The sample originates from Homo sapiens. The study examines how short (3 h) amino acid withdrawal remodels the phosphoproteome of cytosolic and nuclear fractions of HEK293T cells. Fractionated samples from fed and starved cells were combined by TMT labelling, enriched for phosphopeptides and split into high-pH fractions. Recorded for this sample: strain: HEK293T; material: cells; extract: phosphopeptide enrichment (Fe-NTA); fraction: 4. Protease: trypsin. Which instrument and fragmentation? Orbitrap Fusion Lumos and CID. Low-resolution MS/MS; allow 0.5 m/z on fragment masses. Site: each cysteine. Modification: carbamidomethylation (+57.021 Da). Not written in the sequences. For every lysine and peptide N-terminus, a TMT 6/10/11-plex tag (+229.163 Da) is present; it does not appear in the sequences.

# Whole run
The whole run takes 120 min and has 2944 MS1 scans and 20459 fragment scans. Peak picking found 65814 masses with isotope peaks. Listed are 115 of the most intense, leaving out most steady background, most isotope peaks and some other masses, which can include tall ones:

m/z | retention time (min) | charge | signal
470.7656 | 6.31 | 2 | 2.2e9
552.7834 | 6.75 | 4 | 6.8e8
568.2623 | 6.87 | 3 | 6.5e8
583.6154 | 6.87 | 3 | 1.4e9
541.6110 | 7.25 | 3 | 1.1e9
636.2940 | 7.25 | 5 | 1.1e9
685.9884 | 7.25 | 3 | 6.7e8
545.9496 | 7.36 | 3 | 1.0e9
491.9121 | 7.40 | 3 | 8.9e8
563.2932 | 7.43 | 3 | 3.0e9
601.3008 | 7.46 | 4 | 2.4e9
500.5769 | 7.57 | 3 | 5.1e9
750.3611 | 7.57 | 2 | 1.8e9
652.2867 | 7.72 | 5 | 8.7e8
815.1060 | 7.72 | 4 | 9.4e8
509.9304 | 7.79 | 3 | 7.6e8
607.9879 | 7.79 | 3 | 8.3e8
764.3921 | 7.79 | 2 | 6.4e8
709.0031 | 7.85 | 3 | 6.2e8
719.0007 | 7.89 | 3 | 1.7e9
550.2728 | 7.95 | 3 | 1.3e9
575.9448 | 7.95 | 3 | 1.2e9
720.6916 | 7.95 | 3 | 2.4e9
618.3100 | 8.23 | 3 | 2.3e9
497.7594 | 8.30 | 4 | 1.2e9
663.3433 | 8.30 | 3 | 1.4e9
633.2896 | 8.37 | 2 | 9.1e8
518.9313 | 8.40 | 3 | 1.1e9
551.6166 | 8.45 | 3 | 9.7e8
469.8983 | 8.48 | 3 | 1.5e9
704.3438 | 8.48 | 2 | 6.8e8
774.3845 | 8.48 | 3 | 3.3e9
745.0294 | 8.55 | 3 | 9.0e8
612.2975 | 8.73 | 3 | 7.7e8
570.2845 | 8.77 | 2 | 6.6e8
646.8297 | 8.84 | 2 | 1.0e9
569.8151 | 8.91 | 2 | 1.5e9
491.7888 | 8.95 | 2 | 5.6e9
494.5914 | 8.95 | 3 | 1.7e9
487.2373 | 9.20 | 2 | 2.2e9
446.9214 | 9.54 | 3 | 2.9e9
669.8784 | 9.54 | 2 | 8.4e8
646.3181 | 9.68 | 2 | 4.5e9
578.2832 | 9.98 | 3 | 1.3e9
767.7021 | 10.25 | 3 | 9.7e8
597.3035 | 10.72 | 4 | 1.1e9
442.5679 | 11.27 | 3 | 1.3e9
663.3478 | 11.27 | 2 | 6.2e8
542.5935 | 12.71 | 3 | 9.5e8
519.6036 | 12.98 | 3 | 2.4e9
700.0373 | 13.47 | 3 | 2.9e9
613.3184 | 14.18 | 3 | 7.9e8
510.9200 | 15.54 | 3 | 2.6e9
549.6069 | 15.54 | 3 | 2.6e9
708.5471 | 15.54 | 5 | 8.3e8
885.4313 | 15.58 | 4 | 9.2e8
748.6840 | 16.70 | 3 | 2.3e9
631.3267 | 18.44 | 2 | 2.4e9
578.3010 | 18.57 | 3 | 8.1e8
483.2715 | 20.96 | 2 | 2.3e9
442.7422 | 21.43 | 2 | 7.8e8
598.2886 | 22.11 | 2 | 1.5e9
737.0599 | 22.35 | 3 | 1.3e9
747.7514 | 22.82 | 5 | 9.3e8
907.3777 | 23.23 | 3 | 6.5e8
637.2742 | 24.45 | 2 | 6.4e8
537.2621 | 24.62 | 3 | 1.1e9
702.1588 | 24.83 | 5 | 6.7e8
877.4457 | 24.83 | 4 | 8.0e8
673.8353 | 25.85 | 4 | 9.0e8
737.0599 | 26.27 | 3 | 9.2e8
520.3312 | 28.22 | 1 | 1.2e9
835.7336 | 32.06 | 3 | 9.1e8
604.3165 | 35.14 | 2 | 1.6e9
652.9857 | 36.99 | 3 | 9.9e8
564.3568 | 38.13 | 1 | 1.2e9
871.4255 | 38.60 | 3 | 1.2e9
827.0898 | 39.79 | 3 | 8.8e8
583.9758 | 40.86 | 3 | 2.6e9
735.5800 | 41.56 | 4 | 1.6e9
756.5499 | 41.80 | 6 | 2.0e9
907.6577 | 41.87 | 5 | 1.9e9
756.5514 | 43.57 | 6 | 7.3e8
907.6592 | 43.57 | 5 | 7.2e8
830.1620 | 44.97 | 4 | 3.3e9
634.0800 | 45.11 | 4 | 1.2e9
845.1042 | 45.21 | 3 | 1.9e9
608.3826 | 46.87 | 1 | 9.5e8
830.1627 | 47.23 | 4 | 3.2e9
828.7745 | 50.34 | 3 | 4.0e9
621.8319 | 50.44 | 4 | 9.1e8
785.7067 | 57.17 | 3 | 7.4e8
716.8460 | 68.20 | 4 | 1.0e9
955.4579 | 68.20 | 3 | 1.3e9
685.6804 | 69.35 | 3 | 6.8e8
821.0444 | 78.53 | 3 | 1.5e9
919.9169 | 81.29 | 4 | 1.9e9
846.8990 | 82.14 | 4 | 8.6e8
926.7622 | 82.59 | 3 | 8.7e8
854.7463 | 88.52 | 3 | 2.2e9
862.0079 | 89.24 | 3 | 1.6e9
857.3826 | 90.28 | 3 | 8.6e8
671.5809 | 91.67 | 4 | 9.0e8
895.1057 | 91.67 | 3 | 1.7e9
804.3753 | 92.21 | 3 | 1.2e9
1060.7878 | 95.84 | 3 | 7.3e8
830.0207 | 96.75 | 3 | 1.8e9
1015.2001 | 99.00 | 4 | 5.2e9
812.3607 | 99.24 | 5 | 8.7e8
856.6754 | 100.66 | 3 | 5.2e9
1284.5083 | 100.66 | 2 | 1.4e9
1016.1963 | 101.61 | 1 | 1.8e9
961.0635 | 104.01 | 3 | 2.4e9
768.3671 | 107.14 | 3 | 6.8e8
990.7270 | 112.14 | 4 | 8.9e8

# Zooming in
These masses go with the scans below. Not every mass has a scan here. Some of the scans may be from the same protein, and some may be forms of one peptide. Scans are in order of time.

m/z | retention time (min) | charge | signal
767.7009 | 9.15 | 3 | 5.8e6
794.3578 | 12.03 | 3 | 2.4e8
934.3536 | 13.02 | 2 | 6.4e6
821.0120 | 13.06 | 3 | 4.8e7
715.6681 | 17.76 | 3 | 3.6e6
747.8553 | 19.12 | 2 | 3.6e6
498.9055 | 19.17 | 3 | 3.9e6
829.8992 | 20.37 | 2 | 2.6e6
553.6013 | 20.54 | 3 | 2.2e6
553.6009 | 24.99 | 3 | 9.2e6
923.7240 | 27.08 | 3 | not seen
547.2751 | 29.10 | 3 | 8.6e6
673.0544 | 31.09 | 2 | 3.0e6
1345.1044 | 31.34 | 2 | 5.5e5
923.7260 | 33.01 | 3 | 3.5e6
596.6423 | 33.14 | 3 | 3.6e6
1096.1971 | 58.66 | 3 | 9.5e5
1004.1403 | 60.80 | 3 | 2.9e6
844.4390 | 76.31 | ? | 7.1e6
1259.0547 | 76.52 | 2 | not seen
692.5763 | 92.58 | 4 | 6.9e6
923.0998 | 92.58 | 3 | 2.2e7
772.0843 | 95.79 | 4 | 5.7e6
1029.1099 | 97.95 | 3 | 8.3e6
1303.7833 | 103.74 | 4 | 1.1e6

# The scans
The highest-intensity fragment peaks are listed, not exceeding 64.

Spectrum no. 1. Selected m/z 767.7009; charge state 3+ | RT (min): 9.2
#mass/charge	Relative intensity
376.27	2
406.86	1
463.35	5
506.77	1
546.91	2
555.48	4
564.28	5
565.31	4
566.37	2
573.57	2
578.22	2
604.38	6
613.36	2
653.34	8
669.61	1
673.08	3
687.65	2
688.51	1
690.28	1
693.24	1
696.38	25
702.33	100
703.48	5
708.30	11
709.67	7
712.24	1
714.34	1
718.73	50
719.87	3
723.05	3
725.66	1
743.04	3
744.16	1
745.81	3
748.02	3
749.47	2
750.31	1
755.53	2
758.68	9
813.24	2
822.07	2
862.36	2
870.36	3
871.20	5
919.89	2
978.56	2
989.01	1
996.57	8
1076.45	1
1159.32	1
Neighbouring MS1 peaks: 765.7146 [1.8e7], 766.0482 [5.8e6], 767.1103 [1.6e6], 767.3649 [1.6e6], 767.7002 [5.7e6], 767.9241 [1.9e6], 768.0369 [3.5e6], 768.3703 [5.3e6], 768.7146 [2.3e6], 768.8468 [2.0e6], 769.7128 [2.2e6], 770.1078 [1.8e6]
Peptide: RKS(ph)LSDS(ph)ESDDSK
Match confidence: long shot, 35%
Other contenders: RKSLS(ph)DS(ph)ESDDSK (long shot, 25%); RKS(ph)LS(ph)DSESDDSK (long shot, 20%); RKS(ph)LSDSES(ph)DDSK (long shot, 15%)
The fragments leave the site open.
Fragment annotation for the first candidate:
| m/z | ion |
|---|---|
| 376.27 | y(1) |
| 564.28 | b(6)-H3PO4++ |
| 604.38 | b(6)-H2O++ |
| 613.36 | b(6)++ |
| 696.38 | y(10)++ |
| 862.36 | b(10)++ |
| 871.20 | b(11)-H3PO4++ |
| 919.89 | b(11)++ |
| 978.56 | y(7)-H3PO4 |
| 1076.45 | y(7) |

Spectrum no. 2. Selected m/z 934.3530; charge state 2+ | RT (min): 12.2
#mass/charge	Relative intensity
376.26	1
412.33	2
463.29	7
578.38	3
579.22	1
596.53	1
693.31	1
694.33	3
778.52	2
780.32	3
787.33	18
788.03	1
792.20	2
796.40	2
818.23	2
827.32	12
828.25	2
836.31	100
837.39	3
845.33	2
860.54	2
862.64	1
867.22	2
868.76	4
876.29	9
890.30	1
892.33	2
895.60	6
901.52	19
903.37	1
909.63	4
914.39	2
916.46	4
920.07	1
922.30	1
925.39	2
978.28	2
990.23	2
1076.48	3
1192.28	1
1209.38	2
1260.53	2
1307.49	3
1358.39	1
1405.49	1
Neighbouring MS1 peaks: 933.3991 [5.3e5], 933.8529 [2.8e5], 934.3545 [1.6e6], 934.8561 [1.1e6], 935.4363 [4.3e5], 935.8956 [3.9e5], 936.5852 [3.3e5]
Peptide: S(ph)LS(ph)DS(ph)ESDDSK
Match confidence: very likely, 85%
Fragment annotation:
| m/z | ion |
|---|---|
| 412.33 | b(2)-H3PO4 |
| 463.29 | y(2) |
| 578.38 | y(3) |
| 579.22 | b(3)-H3PO4 |
| 694.33 | b(4)-H3PO4 |
| 780.32 | y(5) |
| 909.63 | y(6) |
| 1076.48 | y(7) |
| 1260.53 | y(9)-H3PO4 |
| 1307.49 | b(9)-H3PO4 |

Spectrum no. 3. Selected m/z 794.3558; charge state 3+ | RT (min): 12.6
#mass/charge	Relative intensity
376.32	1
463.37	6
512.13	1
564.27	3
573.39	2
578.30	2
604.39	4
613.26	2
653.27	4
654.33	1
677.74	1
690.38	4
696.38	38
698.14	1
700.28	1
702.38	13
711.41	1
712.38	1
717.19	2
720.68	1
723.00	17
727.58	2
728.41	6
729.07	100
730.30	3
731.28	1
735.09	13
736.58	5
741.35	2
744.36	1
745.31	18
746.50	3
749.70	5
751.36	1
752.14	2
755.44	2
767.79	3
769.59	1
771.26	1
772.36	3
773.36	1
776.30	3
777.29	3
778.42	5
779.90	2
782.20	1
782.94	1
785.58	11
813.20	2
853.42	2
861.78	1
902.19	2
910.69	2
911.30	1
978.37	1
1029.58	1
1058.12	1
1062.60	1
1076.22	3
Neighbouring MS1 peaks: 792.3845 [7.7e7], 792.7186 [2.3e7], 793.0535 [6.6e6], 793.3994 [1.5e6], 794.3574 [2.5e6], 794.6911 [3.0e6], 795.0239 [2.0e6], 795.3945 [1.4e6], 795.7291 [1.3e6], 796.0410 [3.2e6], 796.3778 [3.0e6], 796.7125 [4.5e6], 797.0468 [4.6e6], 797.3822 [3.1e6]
Peptide: RKSLS(ph)DS(ph)ES(ph)DDSK
Match confidence: toss-up, 40%
Other contenders: RKS(ph)LS(ph)DSES(ph)DDSK (long shot, 25%); RKS(ph)LSDS(ph)ES(ph)DDSK (long shot, 10%); RKS(ph)LS(ph)DS(ph)ESDDSK (long shot, 10%)
The fragments leave the site open.
Fragment annotation for the first candidate:
| m/z | ion |
|---|---|
| 463.37 | y(2) |
| 564.27 | b(6)-H3PO4++ |
| 578.30 | y(3) |
| 604.39 | b(6)-H2O++ |
| 613.26 | b(6)++ |
| 696.38 | b(7)++ |
| 776.30 | y(10)++ |

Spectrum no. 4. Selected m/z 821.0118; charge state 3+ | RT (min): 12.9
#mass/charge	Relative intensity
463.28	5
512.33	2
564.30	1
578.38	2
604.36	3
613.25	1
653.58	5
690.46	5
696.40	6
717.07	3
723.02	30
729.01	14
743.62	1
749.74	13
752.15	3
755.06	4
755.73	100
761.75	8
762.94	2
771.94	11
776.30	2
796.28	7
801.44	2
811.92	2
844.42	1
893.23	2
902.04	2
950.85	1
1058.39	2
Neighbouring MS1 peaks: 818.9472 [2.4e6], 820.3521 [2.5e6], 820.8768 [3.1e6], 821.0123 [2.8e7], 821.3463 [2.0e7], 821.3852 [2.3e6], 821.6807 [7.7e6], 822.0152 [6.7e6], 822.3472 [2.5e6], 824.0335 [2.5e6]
Peptide: RKS(ph)LS(ph)DS(ph)ES(ph)DDSK
Match confidence: very likely, 90%
Fragment annotation:
| m/z | ion |
|---|---|
| 604.36 | b(6)-H3PO4++ |
| 653.58 | b(6)++ |
| 1058.39 | y(7)-H3PO4 |

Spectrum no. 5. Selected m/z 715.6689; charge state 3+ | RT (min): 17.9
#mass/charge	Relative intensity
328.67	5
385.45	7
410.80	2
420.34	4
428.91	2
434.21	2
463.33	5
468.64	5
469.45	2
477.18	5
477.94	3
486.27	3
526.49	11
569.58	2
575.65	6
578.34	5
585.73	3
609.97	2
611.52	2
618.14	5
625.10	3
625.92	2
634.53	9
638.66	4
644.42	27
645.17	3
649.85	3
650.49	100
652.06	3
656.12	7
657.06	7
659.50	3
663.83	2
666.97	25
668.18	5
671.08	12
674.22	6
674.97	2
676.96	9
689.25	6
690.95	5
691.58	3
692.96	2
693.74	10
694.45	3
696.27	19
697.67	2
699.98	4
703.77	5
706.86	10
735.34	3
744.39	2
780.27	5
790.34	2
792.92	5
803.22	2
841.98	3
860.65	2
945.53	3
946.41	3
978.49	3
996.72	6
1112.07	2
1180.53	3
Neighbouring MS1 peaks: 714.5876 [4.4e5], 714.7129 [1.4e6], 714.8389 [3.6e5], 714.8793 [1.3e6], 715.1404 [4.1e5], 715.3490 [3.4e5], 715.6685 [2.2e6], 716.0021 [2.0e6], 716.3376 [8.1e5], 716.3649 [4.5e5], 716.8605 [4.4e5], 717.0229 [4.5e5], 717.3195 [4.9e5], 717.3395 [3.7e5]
Peptide: KS(ph)LSDS(ph)ESDDSK
Match confidence: toss-up, 55%
Other contenders: KS(ph)LS(ph)DSESDDSK (long shot, 35%)
The fragments leave the site open.
Fragment annotation for the first candidate:
| m/z | ion |
|---|---|
| 385.45 | b(3)-H3PO4++ |
| 428.91 | b(4)-H3PO4++ |
| 463.33 | y(2) |
| 486.27 | b(5)-H3PO4++ |
| 526.49 | b(5)-H2O++ |
| 578.34 | y(3) |
| 634.53 | b(7)-H3PO4++ |
| 696.27 | y(10)++ |
| 735.34 | b(9)-H3PO4++ |
| 792.92 | b(10)-H3PO4++ |
| 841.98 | b(10)++ |
| 978.49 | y(7)-H3PO4 |
| 1180.53 | y(9)-H3PO4 |

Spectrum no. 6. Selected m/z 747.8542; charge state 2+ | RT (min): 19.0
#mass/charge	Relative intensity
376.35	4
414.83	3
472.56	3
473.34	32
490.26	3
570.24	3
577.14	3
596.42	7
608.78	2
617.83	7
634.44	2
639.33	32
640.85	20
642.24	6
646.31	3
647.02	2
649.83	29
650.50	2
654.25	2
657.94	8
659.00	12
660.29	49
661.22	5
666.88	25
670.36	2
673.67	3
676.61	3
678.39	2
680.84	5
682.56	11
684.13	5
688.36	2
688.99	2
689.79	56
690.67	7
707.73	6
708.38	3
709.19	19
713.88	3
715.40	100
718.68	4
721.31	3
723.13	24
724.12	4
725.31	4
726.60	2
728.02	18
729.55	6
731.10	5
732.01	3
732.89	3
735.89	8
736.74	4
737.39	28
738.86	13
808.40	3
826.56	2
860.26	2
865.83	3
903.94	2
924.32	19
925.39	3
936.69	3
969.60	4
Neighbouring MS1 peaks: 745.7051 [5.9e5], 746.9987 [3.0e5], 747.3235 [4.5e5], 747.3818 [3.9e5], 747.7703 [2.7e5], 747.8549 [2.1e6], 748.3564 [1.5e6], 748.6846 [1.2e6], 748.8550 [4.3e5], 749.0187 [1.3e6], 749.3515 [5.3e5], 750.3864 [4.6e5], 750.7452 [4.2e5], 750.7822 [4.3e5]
Peptide: M(ox)IST(ph)PS(ph)PK
Match confidence: very likely, 90%
Other contenders: M(ox)IS(ph)TPS(ph)PK (long shot, 5%)
The fragments leave the site open.
Fragment annotation for the first candidate:
| m/z | ion |
|---|---|
| 376.35 | y(1) |
| 473.34 | y(2) |
| 490.26 | b(2) |
| 639.33 | y(4)-H3PO4 |
| 660.29 | b(4)-H3PO4 |
| 661.22 | b(4)-H3PO4 13C |
| 737.39 | y(4) |
| 738.86 | p-H2O++ |
| 924.32 | b(6)-H3PO4 |
| 925.39 | b(6)-H3PO4 13C |

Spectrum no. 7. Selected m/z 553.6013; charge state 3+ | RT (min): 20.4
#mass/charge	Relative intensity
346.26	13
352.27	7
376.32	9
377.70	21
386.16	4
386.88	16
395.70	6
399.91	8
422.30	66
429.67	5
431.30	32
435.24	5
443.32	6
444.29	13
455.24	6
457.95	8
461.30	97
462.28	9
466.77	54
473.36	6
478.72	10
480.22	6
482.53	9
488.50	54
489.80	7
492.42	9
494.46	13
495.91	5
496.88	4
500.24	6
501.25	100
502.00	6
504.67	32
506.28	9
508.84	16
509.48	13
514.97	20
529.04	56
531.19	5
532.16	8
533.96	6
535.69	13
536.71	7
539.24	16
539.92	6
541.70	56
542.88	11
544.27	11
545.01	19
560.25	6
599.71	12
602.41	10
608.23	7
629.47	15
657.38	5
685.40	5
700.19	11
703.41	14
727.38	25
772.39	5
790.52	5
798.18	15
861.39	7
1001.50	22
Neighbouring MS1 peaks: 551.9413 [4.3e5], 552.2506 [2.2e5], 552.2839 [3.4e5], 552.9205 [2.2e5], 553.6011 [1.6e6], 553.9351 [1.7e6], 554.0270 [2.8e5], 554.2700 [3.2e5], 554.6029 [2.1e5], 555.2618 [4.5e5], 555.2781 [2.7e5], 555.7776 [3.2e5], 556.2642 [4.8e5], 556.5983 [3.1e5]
Peptide: TASLTSAAS(ph)VDGNR
Match confidence: near certain, 99%
Fragment annotation:
| m/z | ion |
|---|---|
| 346.26 | y(3) |
| 386.16 | y(8)-H3PO4++ |
| 399.91 | y(7)++ |
| 422.30 | b(7)-H2O++ |
| 431.30 | b(7)++ |
| 435.24 | y(8)++ |
| 443.32 | y(4)-H2O |
| 444.29 | y(4)-NH3 |
| 461.30 | y(4) |
| 462.28 | y(4) 13C |
| 466.77 | b(8)++ |
| 478.72 | y(9)++ |
| 480.22 | y(10)-H3PO4++ |
| 501.25 | b(9)-H3PO4++ |
| 529.04 | y(10)++ |
| 560.25 | y(5) |
| 602.41 | b(4) |
| 629.47 | y(12)++ |
| 657.38 | b(11)++ |
| 703.41 | b(5) |
| 727.38 | y(6) |
| 790.52 | b(6) |

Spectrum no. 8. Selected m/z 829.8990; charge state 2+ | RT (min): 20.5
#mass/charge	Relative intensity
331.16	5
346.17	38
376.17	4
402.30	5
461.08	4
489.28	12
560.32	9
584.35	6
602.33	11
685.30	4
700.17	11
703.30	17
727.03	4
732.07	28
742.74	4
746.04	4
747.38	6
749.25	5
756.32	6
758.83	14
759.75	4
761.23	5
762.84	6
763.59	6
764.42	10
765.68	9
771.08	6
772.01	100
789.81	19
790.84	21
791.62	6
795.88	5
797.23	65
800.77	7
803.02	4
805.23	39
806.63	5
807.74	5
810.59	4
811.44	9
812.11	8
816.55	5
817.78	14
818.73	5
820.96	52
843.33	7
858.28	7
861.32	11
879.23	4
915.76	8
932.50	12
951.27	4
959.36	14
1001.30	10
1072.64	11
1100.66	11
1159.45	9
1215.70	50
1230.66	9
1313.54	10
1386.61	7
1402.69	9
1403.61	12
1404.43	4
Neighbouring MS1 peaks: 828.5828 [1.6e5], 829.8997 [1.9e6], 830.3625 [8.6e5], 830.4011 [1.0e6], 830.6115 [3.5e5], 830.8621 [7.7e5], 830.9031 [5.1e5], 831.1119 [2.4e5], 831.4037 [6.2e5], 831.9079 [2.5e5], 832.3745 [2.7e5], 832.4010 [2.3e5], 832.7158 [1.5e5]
The same neutral mass as scan 7, in a different charge state and at about the same time. Shared peaks include that scan's b(4), b(5), y(3) and y(5).
Peptide: TASLTSAAS(ph)VDGNR
Match confidence: near certain, 99%
Fragment annotation:
| m/z | ion |
|---|---|
| 331.16 | b(1) |
| 346.17 | y(3) |
| 402.30 | b(2) |
| 489.28 | b(3) |
| 560.32 | y(5) |
| 584.35 | b(4)-H2O |
| 602.33 | b(4) |
| 685.30 | b(5)-H2O |
| 700.17 | y(7)-H3PO4 |
| 703.30 | b(5) |
| 820.96 | p-H2O++ |
| 858.28 | y(9)-H3PO4 |
| 861.32 | b(7) |
| 932.50 | b(8) |
| 959.36 | y(10)-H3PO4 |
| 1072.64 | y(11)-H3PO4 |
| 1100.66 | b(10)-H3PO4 |
| 1159.45 | y(12)-H3PO4 |
| 1215.70 | b(11)-H3PO4 |
| 1230.66 | y(13)-H3PO4 |
| 1313.54 | b(11) |
| 1386.61 | b(13)-H3PO4 |

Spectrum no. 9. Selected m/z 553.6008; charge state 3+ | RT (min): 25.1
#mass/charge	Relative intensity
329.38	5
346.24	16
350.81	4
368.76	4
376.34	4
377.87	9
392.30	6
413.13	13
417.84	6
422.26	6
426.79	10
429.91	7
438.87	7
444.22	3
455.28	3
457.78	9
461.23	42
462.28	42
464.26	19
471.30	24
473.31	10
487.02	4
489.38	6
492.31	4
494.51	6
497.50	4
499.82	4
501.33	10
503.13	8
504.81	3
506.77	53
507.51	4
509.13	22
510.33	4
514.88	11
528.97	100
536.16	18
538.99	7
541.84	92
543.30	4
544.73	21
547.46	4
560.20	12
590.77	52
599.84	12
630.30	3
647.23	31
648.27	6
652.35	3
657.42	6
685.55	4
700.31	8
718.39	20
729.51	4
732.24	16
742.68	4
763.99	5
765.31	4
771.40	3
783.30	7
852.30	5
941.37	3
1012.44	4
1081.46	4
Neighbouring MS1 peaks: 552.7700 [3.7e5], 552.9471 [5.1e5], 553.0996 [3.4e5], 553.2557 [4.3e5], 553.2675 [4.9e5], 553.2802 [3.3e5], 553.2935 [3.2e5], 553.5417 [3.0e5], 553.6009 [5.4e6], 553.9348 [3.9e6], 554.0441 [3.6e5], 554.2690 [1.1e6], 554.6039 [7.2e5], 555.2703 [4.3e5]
The same precursor as scan 7, but 5 min later. A modification may sit on another residue here, which would move the fragments between the two sites. Recurring here: that scan's b(11)++, y(3), y(4) and y(5).
Peptide: TAS(ph)LTSAASVDGNR
Match confidence: likely, 65%
Other contenders: TASLT(ph)SAASVDGNR (long shot, 20%); T(ph)ASLTSAASVDGNR (long shot, 10%)
The fragments leave the site open.
Fragment annotation for the first candidate:
| m/z | ion |
|---|---|
| 346.24 | y(3) |
| 422.26 | b(7)-H3PO4++ |
| 438.87 | y(9)++ |
| 444.22 | y(4)-NH3 |
| 457.78 | b(8)-H3PO4++ |
| 461.23 | y(4) |
| 471.30 | b(3)-H3PO4 or b(7)++ |
| 489.38 | y(10)++ |
| 501.33 | b(9)-H3PO4++ |
| 506.77 | b(8)++ |
| 543.30 | y(5)-NH3 |
| 560.20 | y(5) |
| 590.77 | b(10)-H2O++ |
| 599.84 | b(10)++ |
| 630.30 | y(6)-NH3 |
| 647.23 | y(6) |
| 648.27 | y(6) 13C |
| 657.42 | b(11)++ |
| 700.31 | y(7)-H2O |
| 718.39 | y(7) |
| 771.40 | y(8)-H2O |
| 1012.44 | b(8) |

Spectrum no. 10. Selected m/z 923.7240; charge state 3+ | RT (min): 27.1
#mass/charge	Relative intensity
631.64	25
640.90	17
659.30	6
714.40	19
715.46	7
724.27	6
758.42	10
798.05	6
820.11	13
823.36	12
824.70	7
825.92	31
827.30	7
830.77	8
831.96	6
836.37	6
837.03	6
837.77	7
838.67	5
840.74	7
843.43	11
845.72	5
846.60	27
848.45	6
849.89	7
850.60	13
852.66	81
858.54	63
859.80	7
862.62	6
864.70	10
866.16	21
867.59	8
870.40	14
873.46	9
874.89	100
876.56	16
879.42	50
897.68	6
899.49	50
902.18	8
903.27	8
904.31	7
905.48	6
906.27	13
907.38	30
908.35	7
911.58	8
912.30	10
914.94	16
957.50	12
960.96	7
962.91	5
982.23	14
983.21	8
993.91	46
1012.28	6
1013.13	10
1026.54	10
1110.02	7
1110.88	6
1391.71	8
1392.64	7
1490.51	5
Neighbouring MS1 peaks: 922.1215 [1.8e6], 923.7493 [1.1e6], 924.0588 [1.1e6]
Peptide: ALSSAVQAS(ph)PTS(ph)PGGSPSS(ph)PSSGQR
Match confidence: toss-up, 45%
Other contenders: ALSSAVQAS(ph)PTSPGGS(ph)PSS(ph)PSSGQR (long shot, 10%)
The fragments leave the site open.
Fragment annotation for the first candidate:
| m/z | ion |
|---|---|
| 640.90 | y(13)++ |
| 659.30 | b(5) |
| 724.27 | y(14)++ |
| 758.42 | b(6) |
| 823.36 | y(16)++ |
| 957.50 | b(8) |
| 982.23 | y(9) |
| 983.21 | y(9) 13C |
| 1026.54 | b(9)-H3PO4 |
| 1391.71 | b(12)-H3PO4 |
| 1392.64 | b(12)-H3PO4 13C |

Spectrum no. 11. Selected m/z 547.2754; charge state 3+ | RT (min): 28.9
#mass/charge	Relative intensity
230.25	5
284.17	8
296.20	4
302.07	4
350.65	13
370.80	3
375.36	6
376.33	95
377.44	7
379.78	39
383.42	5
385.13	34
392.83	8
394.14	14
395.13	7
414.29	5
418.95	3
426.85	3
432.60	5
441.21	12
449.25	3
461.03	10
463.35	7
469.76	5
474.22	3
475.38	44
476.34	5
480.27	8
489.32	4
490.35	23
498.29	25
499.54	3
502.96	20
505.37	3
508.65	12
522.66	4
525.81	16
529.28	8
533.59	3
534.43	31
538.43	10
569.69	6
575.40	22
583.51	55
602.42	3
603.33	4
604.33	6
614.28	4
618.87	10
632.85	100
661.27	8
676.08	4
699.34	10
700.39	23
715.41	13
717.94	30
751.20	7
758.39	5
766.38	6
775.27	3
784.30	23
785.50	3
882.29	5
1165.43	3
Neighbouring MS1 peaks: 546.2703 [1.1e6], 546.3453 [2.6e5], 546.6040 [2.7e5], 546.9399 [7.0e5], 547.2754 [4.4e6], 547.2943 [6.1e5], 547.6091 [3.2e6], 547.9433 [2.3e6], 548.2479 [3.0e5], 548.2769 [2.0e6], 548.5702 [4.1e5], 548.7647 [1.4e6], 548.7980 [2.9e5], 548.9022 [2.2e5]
Peptide: MEPQS(ph)PGEVK
Match confidence: near certain, 99%
Fragment annotation:
| m/z | ion |
|---|---|
| 370.80 | y(5)-H2O++ |
| 376.33 | y(1) |
| 377.44 | y(1) 13C |
| 379.78 | y(5)++ |
| 392.83 | b(5)-H3PO4++ |
| 414.29 | y(6)-H3PO4++ |
| 441.21 | b(6)-H3PO4++ |
| 463.35 | y(6)++ |
| 469.76 | b(7)-H3PO4++ |
| 475.38 | y(2) |
| 476.34 | y(2) 13C |
| 490.35 | b(2) or b(6)++ |
| 534.43 | b(8)-H3PO4++ |
| 583.51 | b(8)++ |
| 604.33 | y(3) |
| 632.85 | b(9)++ |
| 715.41 | b(4) |
| 882.29 | b(5) |
| 1165.43 | b(8) |

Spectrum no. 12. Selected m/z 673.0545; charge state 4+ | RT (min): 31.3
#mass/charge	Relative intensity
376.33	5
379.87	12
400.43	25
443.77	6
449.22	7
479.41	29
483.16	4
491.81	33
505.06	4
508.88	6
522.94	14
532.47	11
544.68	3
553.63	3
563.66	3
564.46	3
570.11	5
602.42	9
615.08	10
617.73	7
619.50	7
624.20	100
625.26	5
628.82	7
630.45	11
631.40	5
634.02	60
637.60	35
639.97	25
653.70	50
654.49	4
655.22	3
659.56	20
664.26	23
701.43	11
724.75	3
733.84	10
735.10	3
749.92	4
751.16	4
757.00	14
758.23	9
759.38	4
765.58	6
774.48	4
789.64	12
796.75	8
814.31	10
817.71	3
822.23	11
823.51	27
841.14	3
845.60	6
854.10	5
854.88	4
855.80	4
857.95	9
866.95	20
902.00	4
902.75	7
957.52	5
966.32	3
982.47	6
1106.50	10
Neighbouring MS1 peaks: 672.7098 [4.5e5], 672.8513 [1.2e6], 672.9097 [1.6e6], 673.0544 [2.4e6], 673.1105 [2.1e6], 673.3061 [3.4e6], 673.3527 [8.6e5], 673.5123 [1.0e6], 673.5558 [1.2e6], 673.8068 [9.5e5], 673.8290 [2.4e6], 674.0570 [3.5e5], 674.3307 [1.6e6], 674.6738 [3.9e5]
Peptide: ALSSAVQASPTS(ph)PGGSPSS(ph)PSSGQR
Match confidence: toss-up, 45%
Other contenders: ALSSAVQASPTSPGGS(ph)PSS(ph)PSSGQR (long shot, 10%); ALSSAVQASPTS(ph)PGGSPS(ph)SPSSGQR (long shot, 5%)
The fragments leave the site open.
Fragment annotation for the first candidate:
| m/z | ion |
|---|---|
| 379.87 | b(6)++ |
| 479.41 | b(8)++ |
| 491.81 | y(9)++ |
| 522.94 | b(9)++ |
| 659.56 | b(5) |
| 733.84 | b(14)-H3PO4++ |
| 814.31 | y(16)-H2O++ |
| 823.51 | y(16)++ |
| 857.95 | y(17)-H2O++ |
| 866.95 | y(17)++ |
| 957.52 | b(8) |
| 982.47 | y(9) |

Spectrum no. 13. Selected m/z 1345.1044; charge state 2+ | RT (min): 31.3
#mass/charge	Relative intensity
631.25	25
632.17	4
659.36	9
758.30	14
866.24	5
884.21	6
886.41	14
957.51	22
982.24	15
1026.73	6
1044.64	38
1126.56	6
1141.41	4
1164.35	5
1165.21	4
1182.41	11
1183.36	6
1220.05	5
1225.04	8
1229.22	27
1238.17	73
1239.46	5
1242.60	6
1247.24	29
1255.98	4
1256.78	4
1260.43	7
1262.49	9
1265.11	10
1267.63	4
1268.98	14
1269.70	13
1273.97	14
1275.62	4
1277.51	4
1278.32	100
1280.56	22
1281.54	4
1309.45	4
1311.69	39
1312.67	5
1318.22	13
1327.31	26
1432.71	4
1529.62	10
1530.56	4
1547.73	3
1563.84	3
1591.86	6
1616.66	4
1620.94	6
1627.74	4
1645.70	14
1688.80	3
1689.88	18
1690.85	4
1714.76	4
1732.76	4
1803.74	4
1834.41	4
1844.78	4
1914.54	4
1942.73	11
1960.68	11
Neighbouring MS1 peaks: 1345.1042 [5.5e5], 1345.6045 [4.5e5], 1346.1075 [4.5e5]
Peptide: ALSSAVQASPTS(ph)PGGSPSS(ph)PSSGQR
Match confidence: likely, 75%
Other contenders: ALSSAVQASPTS(ph)PGGS(ph)PSSPSSGQR (long shot, 10%); ALSSAVQASPTS(ph)PGGSPS(ph)SPSSGQR (long shot, 10%)
The fragments leave the site open.
Fragment annotation for the first candidate:
| m/z | ion |
|---|---|
| 631.25 | y(6) |
| 632.17 | y(6) 13C |
| 659.36 | b(5) |
| 758.30 | b(6) |
| 884.21 | y(9)-H3PO4 |
| 886.41 | b(7) |
| 957.51 | b(8) |
| 982.24 | y(9) |
| 1044.64 | b(9) |
| 1126.56 | y(11) |
| 1141.41 | b(10) |
| 1182.41 | y(13)-H3PO4 |
| 1242.60 | b(11) |
| 1262.49 | y(13)-H2O |
| 1280.56 | y(13) |
| 1281.54 | y(13) 13C |
| 1311.69 | b(12)-H3PO4 |
| 1312.67 | b(12)-H3PO4 13C |
| 1547.73 | y(16)-H3PO4 |
| 1563.84 | b(14) |
| 1620.94 | b(15) |
| 1627.74 | y(16)-H2O |
| 1645.70 | y(16) |
| 1689.88 | b(16)-H2O |
| 1714.76 | y(17)-H2O |
| 1732.76 | y(17) |
| 1803.74 | y(18) |
| 1914.54 | y(19)-NH3 |
| 1960.68 | b(19)-H3PO4 |

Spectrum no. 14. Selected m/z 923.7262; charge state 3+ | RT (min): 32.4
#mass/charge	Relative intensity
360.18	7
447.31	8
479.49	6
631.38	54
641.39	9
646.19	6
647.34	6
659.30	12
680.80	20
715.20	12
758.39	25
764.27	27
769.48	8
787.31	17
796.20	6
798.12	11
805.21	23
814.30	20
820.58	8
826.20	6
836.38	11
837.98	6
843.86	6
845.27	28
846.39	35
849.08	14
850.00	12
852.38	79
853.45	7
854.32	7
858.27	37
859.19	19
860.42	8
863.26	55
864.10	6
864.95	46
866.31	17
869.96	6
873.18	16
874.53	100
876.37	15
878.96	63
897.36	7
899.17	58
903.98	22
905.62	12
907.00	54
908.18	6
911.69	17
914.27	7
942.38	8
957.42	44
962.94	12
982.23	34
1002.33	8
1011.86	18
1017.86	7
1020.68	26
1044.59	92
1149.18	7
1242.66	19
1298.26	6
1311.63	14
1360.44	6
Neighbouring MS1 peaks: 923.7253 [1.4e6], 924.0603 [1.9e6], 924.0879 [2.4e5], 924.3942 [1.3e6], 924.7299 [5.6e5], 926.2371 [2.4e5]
Peptide: ALSSAVQASPTS(ph)PGGS(ph)PSS(ph)PSSGQR
Match confidence: very likely, 85%
Other contenders: ALSSAVQASPTS(ph)PGGS(ph)PS(ph)SPSSGQR (long shot, 10%)
The fragments leave the site open.
Fragment annotation for the first candidate:
| m/z | ion |
|---|---|
| 360.18 | y(3) |
| 447.31 | y(4) |
| 631.38 | y(6) |
| 641.39 | b(5)-H2O |
| 659.30 | b(5) |
| 680.80 | y(13)++ |
| 715.20 | y(14)-H3PO4++ |
| 758.39 | b(6) |
| 764.27 | y(14)++ |
| 787.31 | y(8)-H3PO4 |
| 798.12 | y(7) |
| 814.30 | y(16)-H3PO4++ |
| 845.27 | b(16)-H3PO4++ |
| 863.26 | y(16)++ |
| 907.00 | y(17)++ |
| 942.38 | y(18)++ |
| 957.42 | b(8) |
| 982.23 | y(9) |
| 1044.59 | b(9) |
| 1149.18 | y(10) |
| 1242.66 | b(11) |
| 1298.26 | b(24)++ |
| 1311.63 | b(12)-H3PO4 |
| 1360.44 | y(13) |

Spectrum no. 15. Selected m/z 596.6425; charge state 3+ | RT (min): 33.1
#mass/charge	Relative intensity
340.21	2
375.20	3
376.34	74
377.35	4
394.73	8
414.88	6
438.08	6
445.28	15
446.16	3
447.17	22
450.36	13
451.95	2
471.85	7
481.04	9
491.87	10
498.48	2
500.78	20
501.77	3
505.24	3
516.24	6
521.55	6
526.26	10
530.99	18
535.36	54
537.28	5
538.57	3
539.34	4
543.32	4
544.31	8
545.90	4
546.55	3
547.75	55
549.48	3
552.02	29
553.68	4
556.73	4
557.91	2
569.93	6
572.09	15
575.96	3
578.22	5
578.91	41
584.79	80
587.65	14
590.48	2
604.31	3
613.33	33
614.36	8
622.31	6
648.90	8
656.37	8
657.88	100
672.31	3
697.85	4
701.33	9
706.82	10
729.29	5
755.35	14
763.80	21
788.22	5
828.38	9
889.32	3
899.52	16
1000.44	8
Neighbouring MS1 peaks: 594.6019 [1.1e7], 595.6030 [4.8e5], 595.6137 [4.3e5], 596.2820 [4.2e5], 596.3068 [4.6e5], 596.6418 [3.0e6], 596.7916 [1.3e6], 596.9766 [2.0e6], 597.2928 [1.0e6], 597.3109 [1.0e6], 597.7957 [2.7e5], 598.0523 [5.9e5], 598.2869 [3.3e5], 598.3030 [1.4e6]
Peptide: VVGEDVATSS(ph)SAK
Match confidence: likely, 70%
Other contenders: VVGEDVATSSS(ph)AK (long shot, 20%); VVGEDVATS(ph)SSAK (long shot, 5%)
The fragments leave the site open.
Fragment annotation for the first candidate:
| m/z | ion |
|---|---|
| 376.34 | y(1) |
| 377.35 | y(1) 13C |
| 394.73 | y(5)++ |
| 445.28 | y(6)++ |
| 447.17 | y(2) |
| 450.36 | b(7)++ |
| 481.04 | y(7)++ |
| 491.87 | b(8)-H2O++ |
| 500.78 | b(8)++ |
| 535.36 | b(9)-H2O++ |
| 544.31 | b(9)++ |
| 578.91 | b(10)-H3PO4++ or y(9)-H2O++ |
| 587.65 | y(9)++ |
| 622.31 | b(11)-H3PO4++ |
| 657.88 | b(12)-H3PO4++ |
| 701.33 | y(4) |
| 706.82 | b(12)++ |
| 729.29 | b(5) |
| 828.38 | b(6) |
| 889.32 | y(6) |
| 899.52 | b(7) |
| 1000.44 | b(8) |

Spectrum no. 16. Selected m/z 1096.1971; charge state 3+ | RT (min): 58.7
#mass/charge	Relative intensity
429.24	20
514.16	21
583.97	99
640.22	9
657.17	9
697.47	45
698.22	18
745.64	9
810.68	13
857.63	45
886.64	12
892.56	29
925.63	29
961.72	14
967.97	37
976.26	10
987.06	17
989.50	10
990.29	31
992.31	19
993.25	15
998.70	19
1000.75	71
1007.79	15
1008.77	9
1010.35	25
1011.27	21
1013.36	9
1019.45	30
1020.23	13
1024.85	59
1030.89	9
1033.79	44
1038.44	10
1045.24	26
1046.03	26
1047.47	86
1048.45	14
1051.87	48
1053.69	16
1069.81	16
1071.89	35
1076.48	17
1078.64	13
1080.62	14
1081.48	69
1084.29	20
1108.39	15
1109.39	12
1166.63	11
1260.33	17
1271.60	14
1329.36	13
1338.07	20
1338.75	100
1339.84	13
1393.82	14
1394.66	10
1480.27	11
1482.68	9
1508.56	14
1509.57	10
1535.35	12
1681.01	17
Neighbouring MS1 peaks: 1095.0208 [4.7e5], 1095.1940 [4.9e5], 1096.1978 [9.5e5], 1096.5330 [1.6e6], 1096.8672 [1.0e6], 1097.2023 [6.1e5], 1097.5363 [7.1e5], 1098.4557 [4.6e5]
Peptide: QAAKPPDLNPETEESIPSRSS(ph)PEGPD
Match confidence: likely, 80%
Other contenders: QAAKPPDLNPETEESIPSRS(ph)SPEGPD (long shot, 15%)
The fragments leave the site open.
Fragment annotation for the first candidate:
| m/z | ion |
|---|---|
| 429.24 | b(2) |
| 514.16 | y(5) |
| 583.97 | b(7)++ |
| 697.47 | b(9)++ |
| 810.68 | b(11)++ |
| 857.63 | b(4) |
| 925.63 | b(13)++ |
| 967.97 | b(23)-H3PO4+++ |
| 990.29 | b(14)++ |
| 1000.75 | b(23)+++ |
| 1010.35 | y(10)-H3PO4 |
| 1019.45 | b(25)-H3PO4+++ or b(24)+++ |
| 1033.79 | b(15)++ |
| 1108.39 | y(10) |
| 1109.39 | y(10) 13C |
| 1166.63 | b(7) |
| 1260.33 | b(19)++ |
| 1393.82 | b(9) |
| 1394.66 | b(9) 13C |

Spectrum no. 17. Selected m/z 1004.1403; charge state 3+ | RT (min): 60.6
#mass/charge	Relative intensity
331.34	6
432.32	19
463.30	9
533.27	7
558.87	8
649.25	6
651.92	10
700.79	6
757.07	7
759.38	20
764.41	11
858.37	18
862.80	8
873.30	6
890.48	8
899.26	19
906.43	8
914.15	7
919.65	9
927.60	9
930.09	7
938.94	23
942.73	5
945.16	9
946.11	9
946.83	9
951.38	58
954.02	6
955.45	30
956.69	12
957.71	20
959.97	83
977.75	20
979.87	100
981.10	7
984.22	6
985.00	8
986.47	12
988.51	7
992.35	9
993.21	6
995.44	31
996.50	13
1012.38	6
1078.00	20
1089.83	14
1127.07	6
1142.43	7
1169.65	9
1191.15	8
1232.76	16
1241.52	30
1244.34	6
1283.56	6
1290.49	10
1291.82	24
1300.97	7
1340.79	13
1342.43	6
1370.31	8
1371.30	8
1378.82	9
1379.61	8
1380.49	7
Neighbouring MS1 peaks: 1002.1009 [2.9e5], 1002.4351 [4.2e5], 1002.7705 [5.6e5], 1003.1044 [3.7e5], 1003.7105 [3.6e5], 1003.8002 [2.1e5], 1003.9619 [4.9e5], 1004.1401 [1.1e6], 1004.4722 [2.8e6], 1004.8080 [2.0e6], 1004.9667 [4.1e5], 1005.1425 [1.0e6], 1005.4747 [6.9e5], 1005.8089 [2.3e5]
Peptide: SDTPEVHPPLPISQS(ph)PENESNDRR
Match confidence: likely, 80%
Other contenders: SDTPEVHPPLPIS(ph)QSPENESNDRR (long shot, 15%)
The fragments leave the site open.
Fragment annotation for the first candidate:
| m/z | ion |
|---|---|
| 331.34 | y(2) |
| 432.32 | b(2) |
| 533.27 | b(3) |
| 558.87 | y(9)++ |
| 651.92 | b(10)++ |
| 757.07 | b(12)++ |
| 759.38 | b(5) |
| 858.37 | b(6) |
| 873.30 | y(7)-NH3 |
| 890.48 | y(7) |
| 938.94 | b(15)-H2O++ |
| 951.38 | y(16)-H2O++ or y(16)-NH3++ |
| 959.97 | y(16)++ |
| 995.44 | b(7) |
| 1012.38 | b(17)-H3PO4++ |
| 1191.15 | y(20)++ |
| 1283.56 | y(10) |
| 1290.49 | y(22)++ |
| 1291.82 | b(22)-H3PO4++ |
| 1340.79 | b(22)++ |

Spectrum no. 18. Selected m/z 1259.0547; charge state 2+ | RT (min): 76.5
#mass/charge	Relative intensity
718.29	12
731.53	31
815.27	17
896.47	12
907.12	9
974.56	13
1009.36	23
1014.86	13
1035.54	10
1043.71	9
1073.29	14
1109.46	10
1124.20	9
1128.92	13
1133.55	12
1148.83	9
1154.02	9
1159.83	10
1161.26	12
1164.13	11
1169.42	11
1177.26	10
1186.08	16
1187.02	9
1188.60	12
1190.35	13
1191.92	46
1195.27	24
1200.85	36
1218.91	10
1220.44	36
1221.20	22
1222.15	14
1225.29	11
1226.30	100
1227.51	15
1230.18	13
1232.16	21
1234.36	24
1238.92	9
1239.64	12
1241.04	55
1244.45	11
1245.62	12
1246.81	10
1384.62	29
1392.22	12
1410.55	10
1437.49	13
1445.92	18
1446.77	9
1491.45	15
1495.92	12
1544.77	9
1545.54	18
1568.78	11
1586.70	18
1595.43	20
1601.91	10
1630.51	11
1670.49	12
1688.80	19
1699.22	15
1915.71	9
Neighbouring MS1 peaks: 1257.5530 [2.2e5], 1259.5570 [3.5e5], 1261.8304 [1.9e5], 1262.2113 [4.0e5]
Peptide: S(ph)SASSSDSDEMDYDLELK
Match confidence: long shot, 30%
Other contenders: SSAS(ph)SSDSDEMDYDLELK (long shot, 15%); SS(ph)ASSSDSDEMDYDLELK (long shot, 15%); SSASS(ph)SDSDEMDYDLELK (long shot, 15%)
The fragments leave the site open.
Fragment annotation for the first candidate:
| m/z | ion |
|---|---|
| 718.29 | b(6)-H3PO4 |
| 731.53 | y(4) |
| 1009.36 | y(6) |
| 1035.54 | b(9)-H3PO4 |
| 1133.55 | b(9) |
| 1244.45 | b(10)-H2O |
| 1384.62 | y(9) |
| 1410.55 | b(12)-H3PO4 |
| 1568.78 | y(11)-H2O |
| 1586.70 | y(11) |

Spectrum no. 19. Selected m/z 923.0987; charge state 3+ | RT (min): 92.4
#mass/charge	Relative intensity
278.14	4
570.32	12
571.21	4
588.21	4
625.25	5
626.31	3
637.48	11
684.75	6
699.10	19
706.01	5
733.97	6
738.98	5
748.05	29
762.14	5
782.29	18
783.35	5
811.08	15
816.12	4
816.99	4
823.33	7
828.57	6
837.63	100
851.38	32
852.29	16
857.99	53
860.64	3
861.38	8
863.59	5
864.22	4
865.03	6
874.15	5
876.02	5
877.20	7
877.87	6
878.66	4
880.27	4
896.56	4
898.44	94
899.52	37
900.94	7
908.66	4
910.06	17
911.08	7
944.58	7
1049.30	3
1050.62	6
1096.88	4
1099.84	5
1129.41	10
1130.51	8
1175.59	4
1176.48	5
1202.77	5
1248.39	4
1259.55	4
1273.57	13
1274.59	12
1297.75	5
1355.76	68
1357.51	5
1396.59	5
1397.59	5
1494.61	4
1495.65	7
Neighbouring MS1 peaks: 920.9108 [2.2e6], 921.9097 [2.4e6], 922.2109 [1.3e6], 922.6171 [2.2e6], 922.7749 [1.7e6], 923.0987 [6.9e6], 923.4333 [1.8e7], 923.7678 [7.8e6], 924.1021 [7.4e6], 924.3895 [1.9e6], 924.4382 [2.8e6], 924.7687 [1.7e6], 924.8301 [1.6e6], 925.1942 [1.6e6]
Peptide: GPGEPDS(ph)PTPLHPPT(ph)PPILSTDR
Match confidence: very likely, 85%
Other contenders: GPGEPDS(ph)PTPLHPPTPPILS(ph)TDR (long shot, 5%)
The fragments leave the site open.
Fragment annotation for the first candidate:
| m/z | ion |
|---|---|
| 570.32 | b(4) |
| 571.21 | b(4) 13C |
| 588.21 | y(11)-H3PO4++ |
| 637.48 | y(11)++ |
| 699.10 | b(12)-H3PO4++ |
| 706.01 | y(12)++ |
| 748.05 | b(12)++ |
| 782.29 | b(6) |
| 811.08 | y(14)++ |
| 851.38 | b(7)-H3PO4 |
| 852.29 | b(7)-H3PO4 13C |
| 898.44 | y(8) |
| 899.52 | y(8) 13C |
| 910.06 | y(16)++ |
| 944.58 | y(17)-H3PO4++ |
| 1050.62 | y(19)-H3PO4++ |
| 1096.88 | b(19)-H3PO4++ |
| 1129.41 | b(9)-H2O |
| 1130.51 | b(9)-H2O 13C |
| 1175.59 | y(11)-H3PO4 |
| 1176.48 | y(10) |
| 1248.39 | b(22)-H3PO4++ |
| 1259.55 | b(11)-H3PO4 |
| 1273.57 | y(11) |
| 1274.59 | y(11) 13C |
| 1357.51 | b(11) |
| 1396.59 | b(12)-H3PO4 |
| 1494.61 | b(12) |

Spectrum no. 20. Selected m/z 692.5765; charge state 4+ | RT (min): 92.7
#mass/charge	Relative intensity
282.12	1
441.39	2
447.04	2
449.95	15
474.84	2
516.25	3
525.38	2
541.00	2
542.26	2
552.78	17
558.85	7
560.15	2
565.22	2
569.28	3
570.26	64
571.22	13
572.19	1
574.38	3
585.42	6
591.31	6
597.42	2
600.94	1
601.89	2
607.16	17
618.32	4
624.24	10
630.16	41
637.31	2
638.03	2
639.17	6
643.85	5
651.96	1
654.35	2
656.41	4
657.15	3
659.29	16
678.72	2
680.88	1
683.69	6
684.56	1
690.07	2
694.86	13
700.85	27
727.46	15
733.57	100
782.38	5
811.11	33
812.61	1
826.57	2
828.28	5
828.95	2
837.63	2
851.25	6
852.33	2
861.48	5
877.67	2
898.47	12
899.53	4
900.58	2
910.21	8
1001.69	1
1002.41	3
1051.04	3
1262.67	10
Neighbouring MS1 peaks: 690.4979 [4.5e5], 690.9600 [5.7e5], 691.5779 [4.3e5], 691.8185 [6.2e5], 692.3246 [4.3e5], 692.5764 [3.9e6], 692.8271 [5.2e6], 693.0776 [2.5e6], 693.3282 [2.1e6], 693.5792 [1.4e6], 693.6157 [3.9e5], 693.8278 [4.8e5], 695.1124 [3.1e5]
The same neutral mass as scan 19, in a different charge state and at about the same time. The peaks in common include that scan's b(4), b(6), y(8), y(11)++, y(14)++ and y(16)++.
Peptide: GPGEPDS(ph)PTPLHPPT(ph)PPILSTDR
Match confidence: very likely, 90%
Fragment annotation:
| m/z | ion |
|---|---|
| 449.95 | y(8)++ |
| 570.26 | b(4) |
| 571.22 | b(4) 13C |
| 591.31 | y(5) |
| 607.16 | y(16)+++ |
| 630.16 | y(17)-H3PO4+++ or b(11)-H3PO4++ |
| 637.31 | y(11)++ |
| 700.85 | y(19)-H3PO4+++ or y(18)+++ |
| 727.46 | y(19)-H2O+++ |
| 733.57 | y(19)+++ |
| 782.38 | b(6) |
| 811.11 | y(14)++ |
| 851.25 | b(7)-H3PO4 |
| 852.33 | b(7)-H3PO4 13C |
| 898.47 | y(8) |
| 899.53 | y(8) 13C |
| 910.21 | y(16)++ |

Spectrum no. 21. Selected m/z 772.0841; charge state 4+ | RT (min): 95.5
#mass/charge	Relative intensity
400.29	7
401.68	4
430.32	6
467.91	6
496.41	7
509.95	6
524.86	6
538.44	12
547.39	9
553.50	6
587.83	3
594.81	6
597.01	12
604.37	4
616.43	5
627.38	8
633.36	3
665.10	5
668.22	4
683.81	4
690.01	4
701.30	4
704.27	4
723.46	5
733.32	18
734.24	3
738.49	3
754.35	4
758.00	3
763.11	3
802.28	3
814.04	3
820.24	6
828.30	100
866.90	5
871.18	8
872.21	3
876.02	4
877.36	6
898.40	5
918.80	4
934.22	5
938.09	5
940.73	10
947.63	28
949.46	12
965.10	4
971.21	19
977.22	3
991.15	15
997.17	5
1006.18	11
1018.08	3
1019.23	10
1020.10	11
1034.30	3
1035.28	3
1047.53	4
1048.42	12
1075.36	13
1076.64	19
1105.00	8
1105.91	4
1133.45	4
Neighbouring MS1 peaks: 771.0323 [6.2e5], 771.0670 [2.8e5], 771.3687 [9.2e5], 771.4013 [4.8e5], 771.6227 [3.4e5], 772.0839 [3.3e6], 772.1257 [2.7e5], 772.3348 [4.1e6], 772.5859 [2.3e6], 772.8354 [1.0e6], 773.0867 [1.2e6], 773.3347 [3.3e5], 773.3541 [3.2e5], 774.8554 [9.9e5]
Peptide: AVFGESGGGGGSGEDEQFLGFGS(ph)DEEVR
Match confidence: near certain, 99%
Fragment annotation:
| m/z | ion |
|---|---|
| 400.29 | b(2) |
| 538.44 | y(9)++ |
| 547.39 | b(3) |
| 604.37 | b(4) |
| 733.32 | b(5) |
| 734.24 | b(5) 13C |
| 871.18 | y(7) |
| 872.21 | y(7) 13C |
| 877.36 | b(7) |
| 898.40 | y(16)-H3PO4++ |
| 918.80 | y(15)++ |
| 947.63 | y(16)++ |
| 949.46 | b(18)++ |
| 991.15 | y(17)++ |
| 1006.18 | b(19)++ |
| 1019.23 | y(18)++ |
| 1048.42 | b(10) |
| 1075.36 | y(9) |
| 1076.64 | y(20)++ |
| 1105.00 | y(21)++ |
| 1133.45 | y(22)++ |

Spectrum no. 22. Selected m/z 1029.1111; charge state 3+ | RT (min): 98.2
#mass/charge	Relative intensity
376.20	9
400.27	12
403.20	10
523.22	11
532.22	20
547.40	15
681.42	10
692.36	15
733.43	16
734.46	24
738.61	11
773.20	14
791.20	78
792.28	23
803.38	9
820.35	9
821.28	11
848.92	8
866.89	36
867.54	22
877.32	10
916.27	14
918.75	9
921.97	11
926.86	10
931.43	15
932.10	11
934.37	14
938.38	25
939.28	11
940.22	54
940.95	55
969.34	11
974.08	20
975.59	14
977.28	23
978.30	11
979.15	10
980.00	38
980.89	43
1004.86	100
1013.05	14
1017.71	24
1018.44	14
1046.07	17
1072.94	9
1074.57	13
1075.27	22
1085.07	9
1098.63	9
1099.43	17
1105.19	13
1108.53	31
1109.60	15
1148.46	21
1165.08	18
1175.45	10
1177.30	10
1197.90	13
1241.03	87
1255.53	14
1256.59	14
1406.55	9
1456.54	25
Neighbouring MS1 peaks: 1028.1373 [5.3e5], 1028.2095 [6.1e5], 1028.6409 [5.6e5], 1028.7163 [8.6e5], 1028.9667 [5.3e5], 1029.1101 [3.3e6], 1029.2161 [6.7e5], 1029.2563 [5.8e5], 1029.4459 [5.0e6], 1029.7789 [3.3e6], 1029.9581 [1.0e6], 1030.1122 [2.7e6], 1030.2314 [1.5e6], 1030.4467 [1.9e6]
The same neutral mass as scan 21, at another charge, but 3 min later. A modification may sit on another residue here, which would move the fragments between the two sites. The peaks in common include scan 21's b(2), b(3), b(5), b(7) and y(21)++.
Peptide: AVFGESGGGGGS(ph)GEDEQFLGFGSDEEVR
Match confidence: near certain, 98%
Fragment annotation:
| m/z | ion |
|---|---|
| 400.27 | b(2) |
| 403.20 | y(3) |
| 532.22 | y(4) |
| 547.40 | b(3) |
| 692.36 | y(12)++ |
| 733.43 | b(5) |
| 734.46 | y(6) |
| 738.61 | b(15)-H3PO4++ |
| 791.20 | y(7) |
| 792.28 | y(7) 13C |
| 820.35 | b(6) |
| 866.89 | b(17)-H3PO4++ |
| 877.32 | b(7) |
| 934.37 | b(8) |
| 938.38 | y(8) |
| 939.28 | y(8) 13C |
| 940.22 | b(18)-H3PO4++ |
| 1046.07 | b(19)++ |
| 1074.57 | b(20)++ |
| 1105.19 | y(21)++ |
| 1108.53 | y(10) |
| 1109.60 | y(10) 13C |
| 1148.46 | b(21)++ |
| 1177.30 | y(23)++ |
| 1255.53 | y(11) |
| 1256.59 | y(11) 13C |
| 1406.55 | b(26)++ |

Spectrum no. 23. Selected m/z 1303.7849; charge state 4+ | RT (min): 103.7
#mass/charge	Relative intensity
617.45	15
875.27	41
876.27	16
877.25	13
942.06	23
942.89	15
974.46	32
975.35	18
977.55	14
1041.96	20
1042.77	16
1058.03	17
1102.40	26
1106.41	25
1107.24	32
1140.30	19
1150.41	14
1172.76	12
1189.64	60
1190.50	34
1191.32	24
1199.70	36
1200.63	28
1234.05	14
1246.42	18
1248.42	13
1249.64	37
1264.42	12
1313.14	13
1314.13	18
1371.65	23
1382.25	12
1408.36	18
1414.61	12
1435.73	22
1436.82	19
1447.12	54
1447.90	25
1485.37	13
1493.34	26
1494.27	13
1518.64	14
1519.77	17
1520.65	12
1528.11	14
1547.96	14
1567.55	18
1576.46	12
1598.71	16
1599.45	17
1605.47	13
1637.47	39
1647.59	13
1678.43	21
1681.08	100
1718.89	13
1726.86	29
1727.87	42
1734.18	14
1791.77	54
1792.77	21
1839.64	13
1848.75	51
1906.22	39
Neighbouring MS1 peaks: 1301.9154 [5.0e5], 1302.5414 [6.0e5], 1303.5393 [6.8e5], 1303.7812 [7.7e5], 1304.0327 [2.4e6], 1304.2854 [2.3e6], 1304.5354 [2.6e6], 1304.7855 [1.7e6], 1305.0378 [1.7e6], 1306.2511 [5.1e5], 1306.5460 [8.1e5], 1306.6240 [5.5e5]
Peptide: DKQEDS(ph)S(ph)DDDEAEEGEVEDENSS(ph)DVELDTLSQVEEESLLR
Match confidence: long shot, 30%
Other contenders: DKQEDS(ph)S(ph)DDDEAEEGEVEDENS(ph)SDVELDTLSQVEEESLLR (long shot, 30%); DKQEDS(ph)S(ph)DDDEAEEGEVEDENSSDVELDT(ph)LSQVEEESLLR (long shot, 10%)
The fragments leave the site open.
Fragment annotation for the first candidate:
| m/z | ion |
|---|---|
| 617.45 | y(5) |
| 875.27 | y(7) |
| 876.27 | y(7) 13C |
| 942.06 | b(11)++ |
| 974.46 | y(8) |
| 975.35 | y(8) 13C |
| 977.55 | b(12)++ |
| 1041.96 | b(13)++ |
| 1102.40 | y(9) |
| 1106.41 | b(14)++ |
| 1150.41 | b(16)-H3PO4++ |
| 1189.64 | y(10) |
| 1190.50 | y(10) 13C |
| 1199.70 | b(16)++ or b(17)-H3PO4++ |
| 1264.42 | b(18)-H3PO4++ |
| 1408.36 | b(7) or y(24)++ |
| 1435.73 | b(20)++ |
| 1518.64 | y(13) |
| 1681.08 | y(30)-H3PO4++ |
| 1726.86 | b(25)++ |

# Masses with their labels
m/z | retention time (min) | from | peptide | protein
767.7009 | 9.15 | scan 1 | RKS(ph)LSDS(ph)ESDDSK (site uncertain) | CBX3
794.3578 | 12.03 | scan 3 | RKSLS(ph)DS(ph)ES(ph)DDSK (site uncertain) | CBX3
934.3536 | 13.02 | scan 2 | S(ph)LS(ph)DS(ph)ESDDSK | CBX3
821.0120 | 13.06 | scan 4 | RKS(ph)LS(ph)DS(ph)ES(ph)DDSK | CBX3
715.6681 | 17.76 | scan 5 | KS(ph)LSDS(ph)ESDDSK (site uncertain) | CBX3
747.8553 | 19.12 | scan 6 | M(ox)IST(ph)PS(ph)PK (site uncertain) | NCBP3
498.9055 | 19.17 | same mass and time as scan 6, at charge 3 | M(ox)IST(ph)PS(ph)PK (site uncertain) | NCBP3
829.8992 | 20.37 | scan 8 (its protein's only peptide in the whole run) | TASLTSAAS(ph)VDGNR | NDRG2 (rests on one peptide)
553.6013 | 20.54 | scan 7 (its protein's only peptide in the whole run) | TASLTSAAS(ph)VDGNR | NDRG2 (rests on one peptide)
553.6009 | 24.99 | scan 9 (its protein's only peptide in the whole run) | TAS(ph)LTSAASVDGNR (site uncertain) | NDRG2 (rests on one peptide)
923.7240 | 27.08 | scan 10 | ALSSAVQAS(ph)PTS(ph)PGGSPSS(ph)PSSGQR (only a guess) | KMT2A, if the peptide is right
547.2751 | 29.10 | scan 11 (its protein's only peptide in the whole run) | MEPQS(ph)PGEVK | MECOM (rests on one peptide)
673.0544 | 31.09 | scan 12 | ALSSAVQASPTS(ph)PGGSPSS(ph)PSSGQR (only a guess) | KMT2A, if the peptide is right
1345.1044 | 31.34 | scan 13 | ALSSAVQASPTS(ph)PGGSPSS(ph)PSSGQR (site uncertain) | KMT2A
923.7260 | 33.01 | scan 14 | ALSSAVQASPTS(ph)PGGS(ph)PSS(ph)PSSGQR (site uncertain) | KMT2A
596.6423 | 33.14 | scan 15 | VVGEDVATSS(ph)SAK (site uncertain) | KMT2A
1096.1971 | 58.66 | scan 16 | QAAKPPDLNPETEESIPSRSS(ph)PEGPD (site uncertain) | KMT2A
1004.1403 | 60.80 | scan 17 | SDTPEVHPPLPISQS(ph)PENESNDRR (site uncertain) | KMT2A
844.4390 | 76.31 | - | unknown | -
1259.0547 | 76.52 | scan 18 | S(ph)SASSSDSDEMDYDLELK (only a guess) | NCBP3, if the peptide is right
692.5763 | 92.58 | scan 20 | GPGEPDS(ph)PTPLHPPT(ph)PPILSTDR | KMT2A
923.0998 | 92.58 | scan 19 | GPGEPDS(ph)PTPLHPPT(ph)PPILSTDR (site uncertain) | KMT2A
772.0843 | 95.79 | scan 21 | AVFGESGGGGGSGEDEQFLGFGS(ph)DEEVR | KMT2A
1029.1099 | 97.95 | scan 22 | AVFGESGGGGGS(ph)GEDEQFLGFGSDEEVR | KMT2A
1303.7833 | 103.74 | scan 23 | DKQEDS(ph)S(ph)DDDEAEEGEVEDENSS(ph)DVELDTLSQVEEESLLR (only a guess) | NCBP3, if the peptide is right

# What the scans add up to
- Scans 1, 2, 3, 4 and 5: 3 peptides of Chromobox protein homolog 3 (CBX3, Q13185). These scans cover residues 91-103 of its 183 residues.
- Scans 13, 14, 15, 16, 17, 19, 20, 21 and 22: 6 peptides of Histone-lysine N-methyltransferase 2A (KMT2A, Q03164). These scans cover residues 131-158, 504-527, 916-928, 1665-1690, 1831-1853 and 3500-3524 of its 3969 residues. Scans 10 and 12 may belong here too.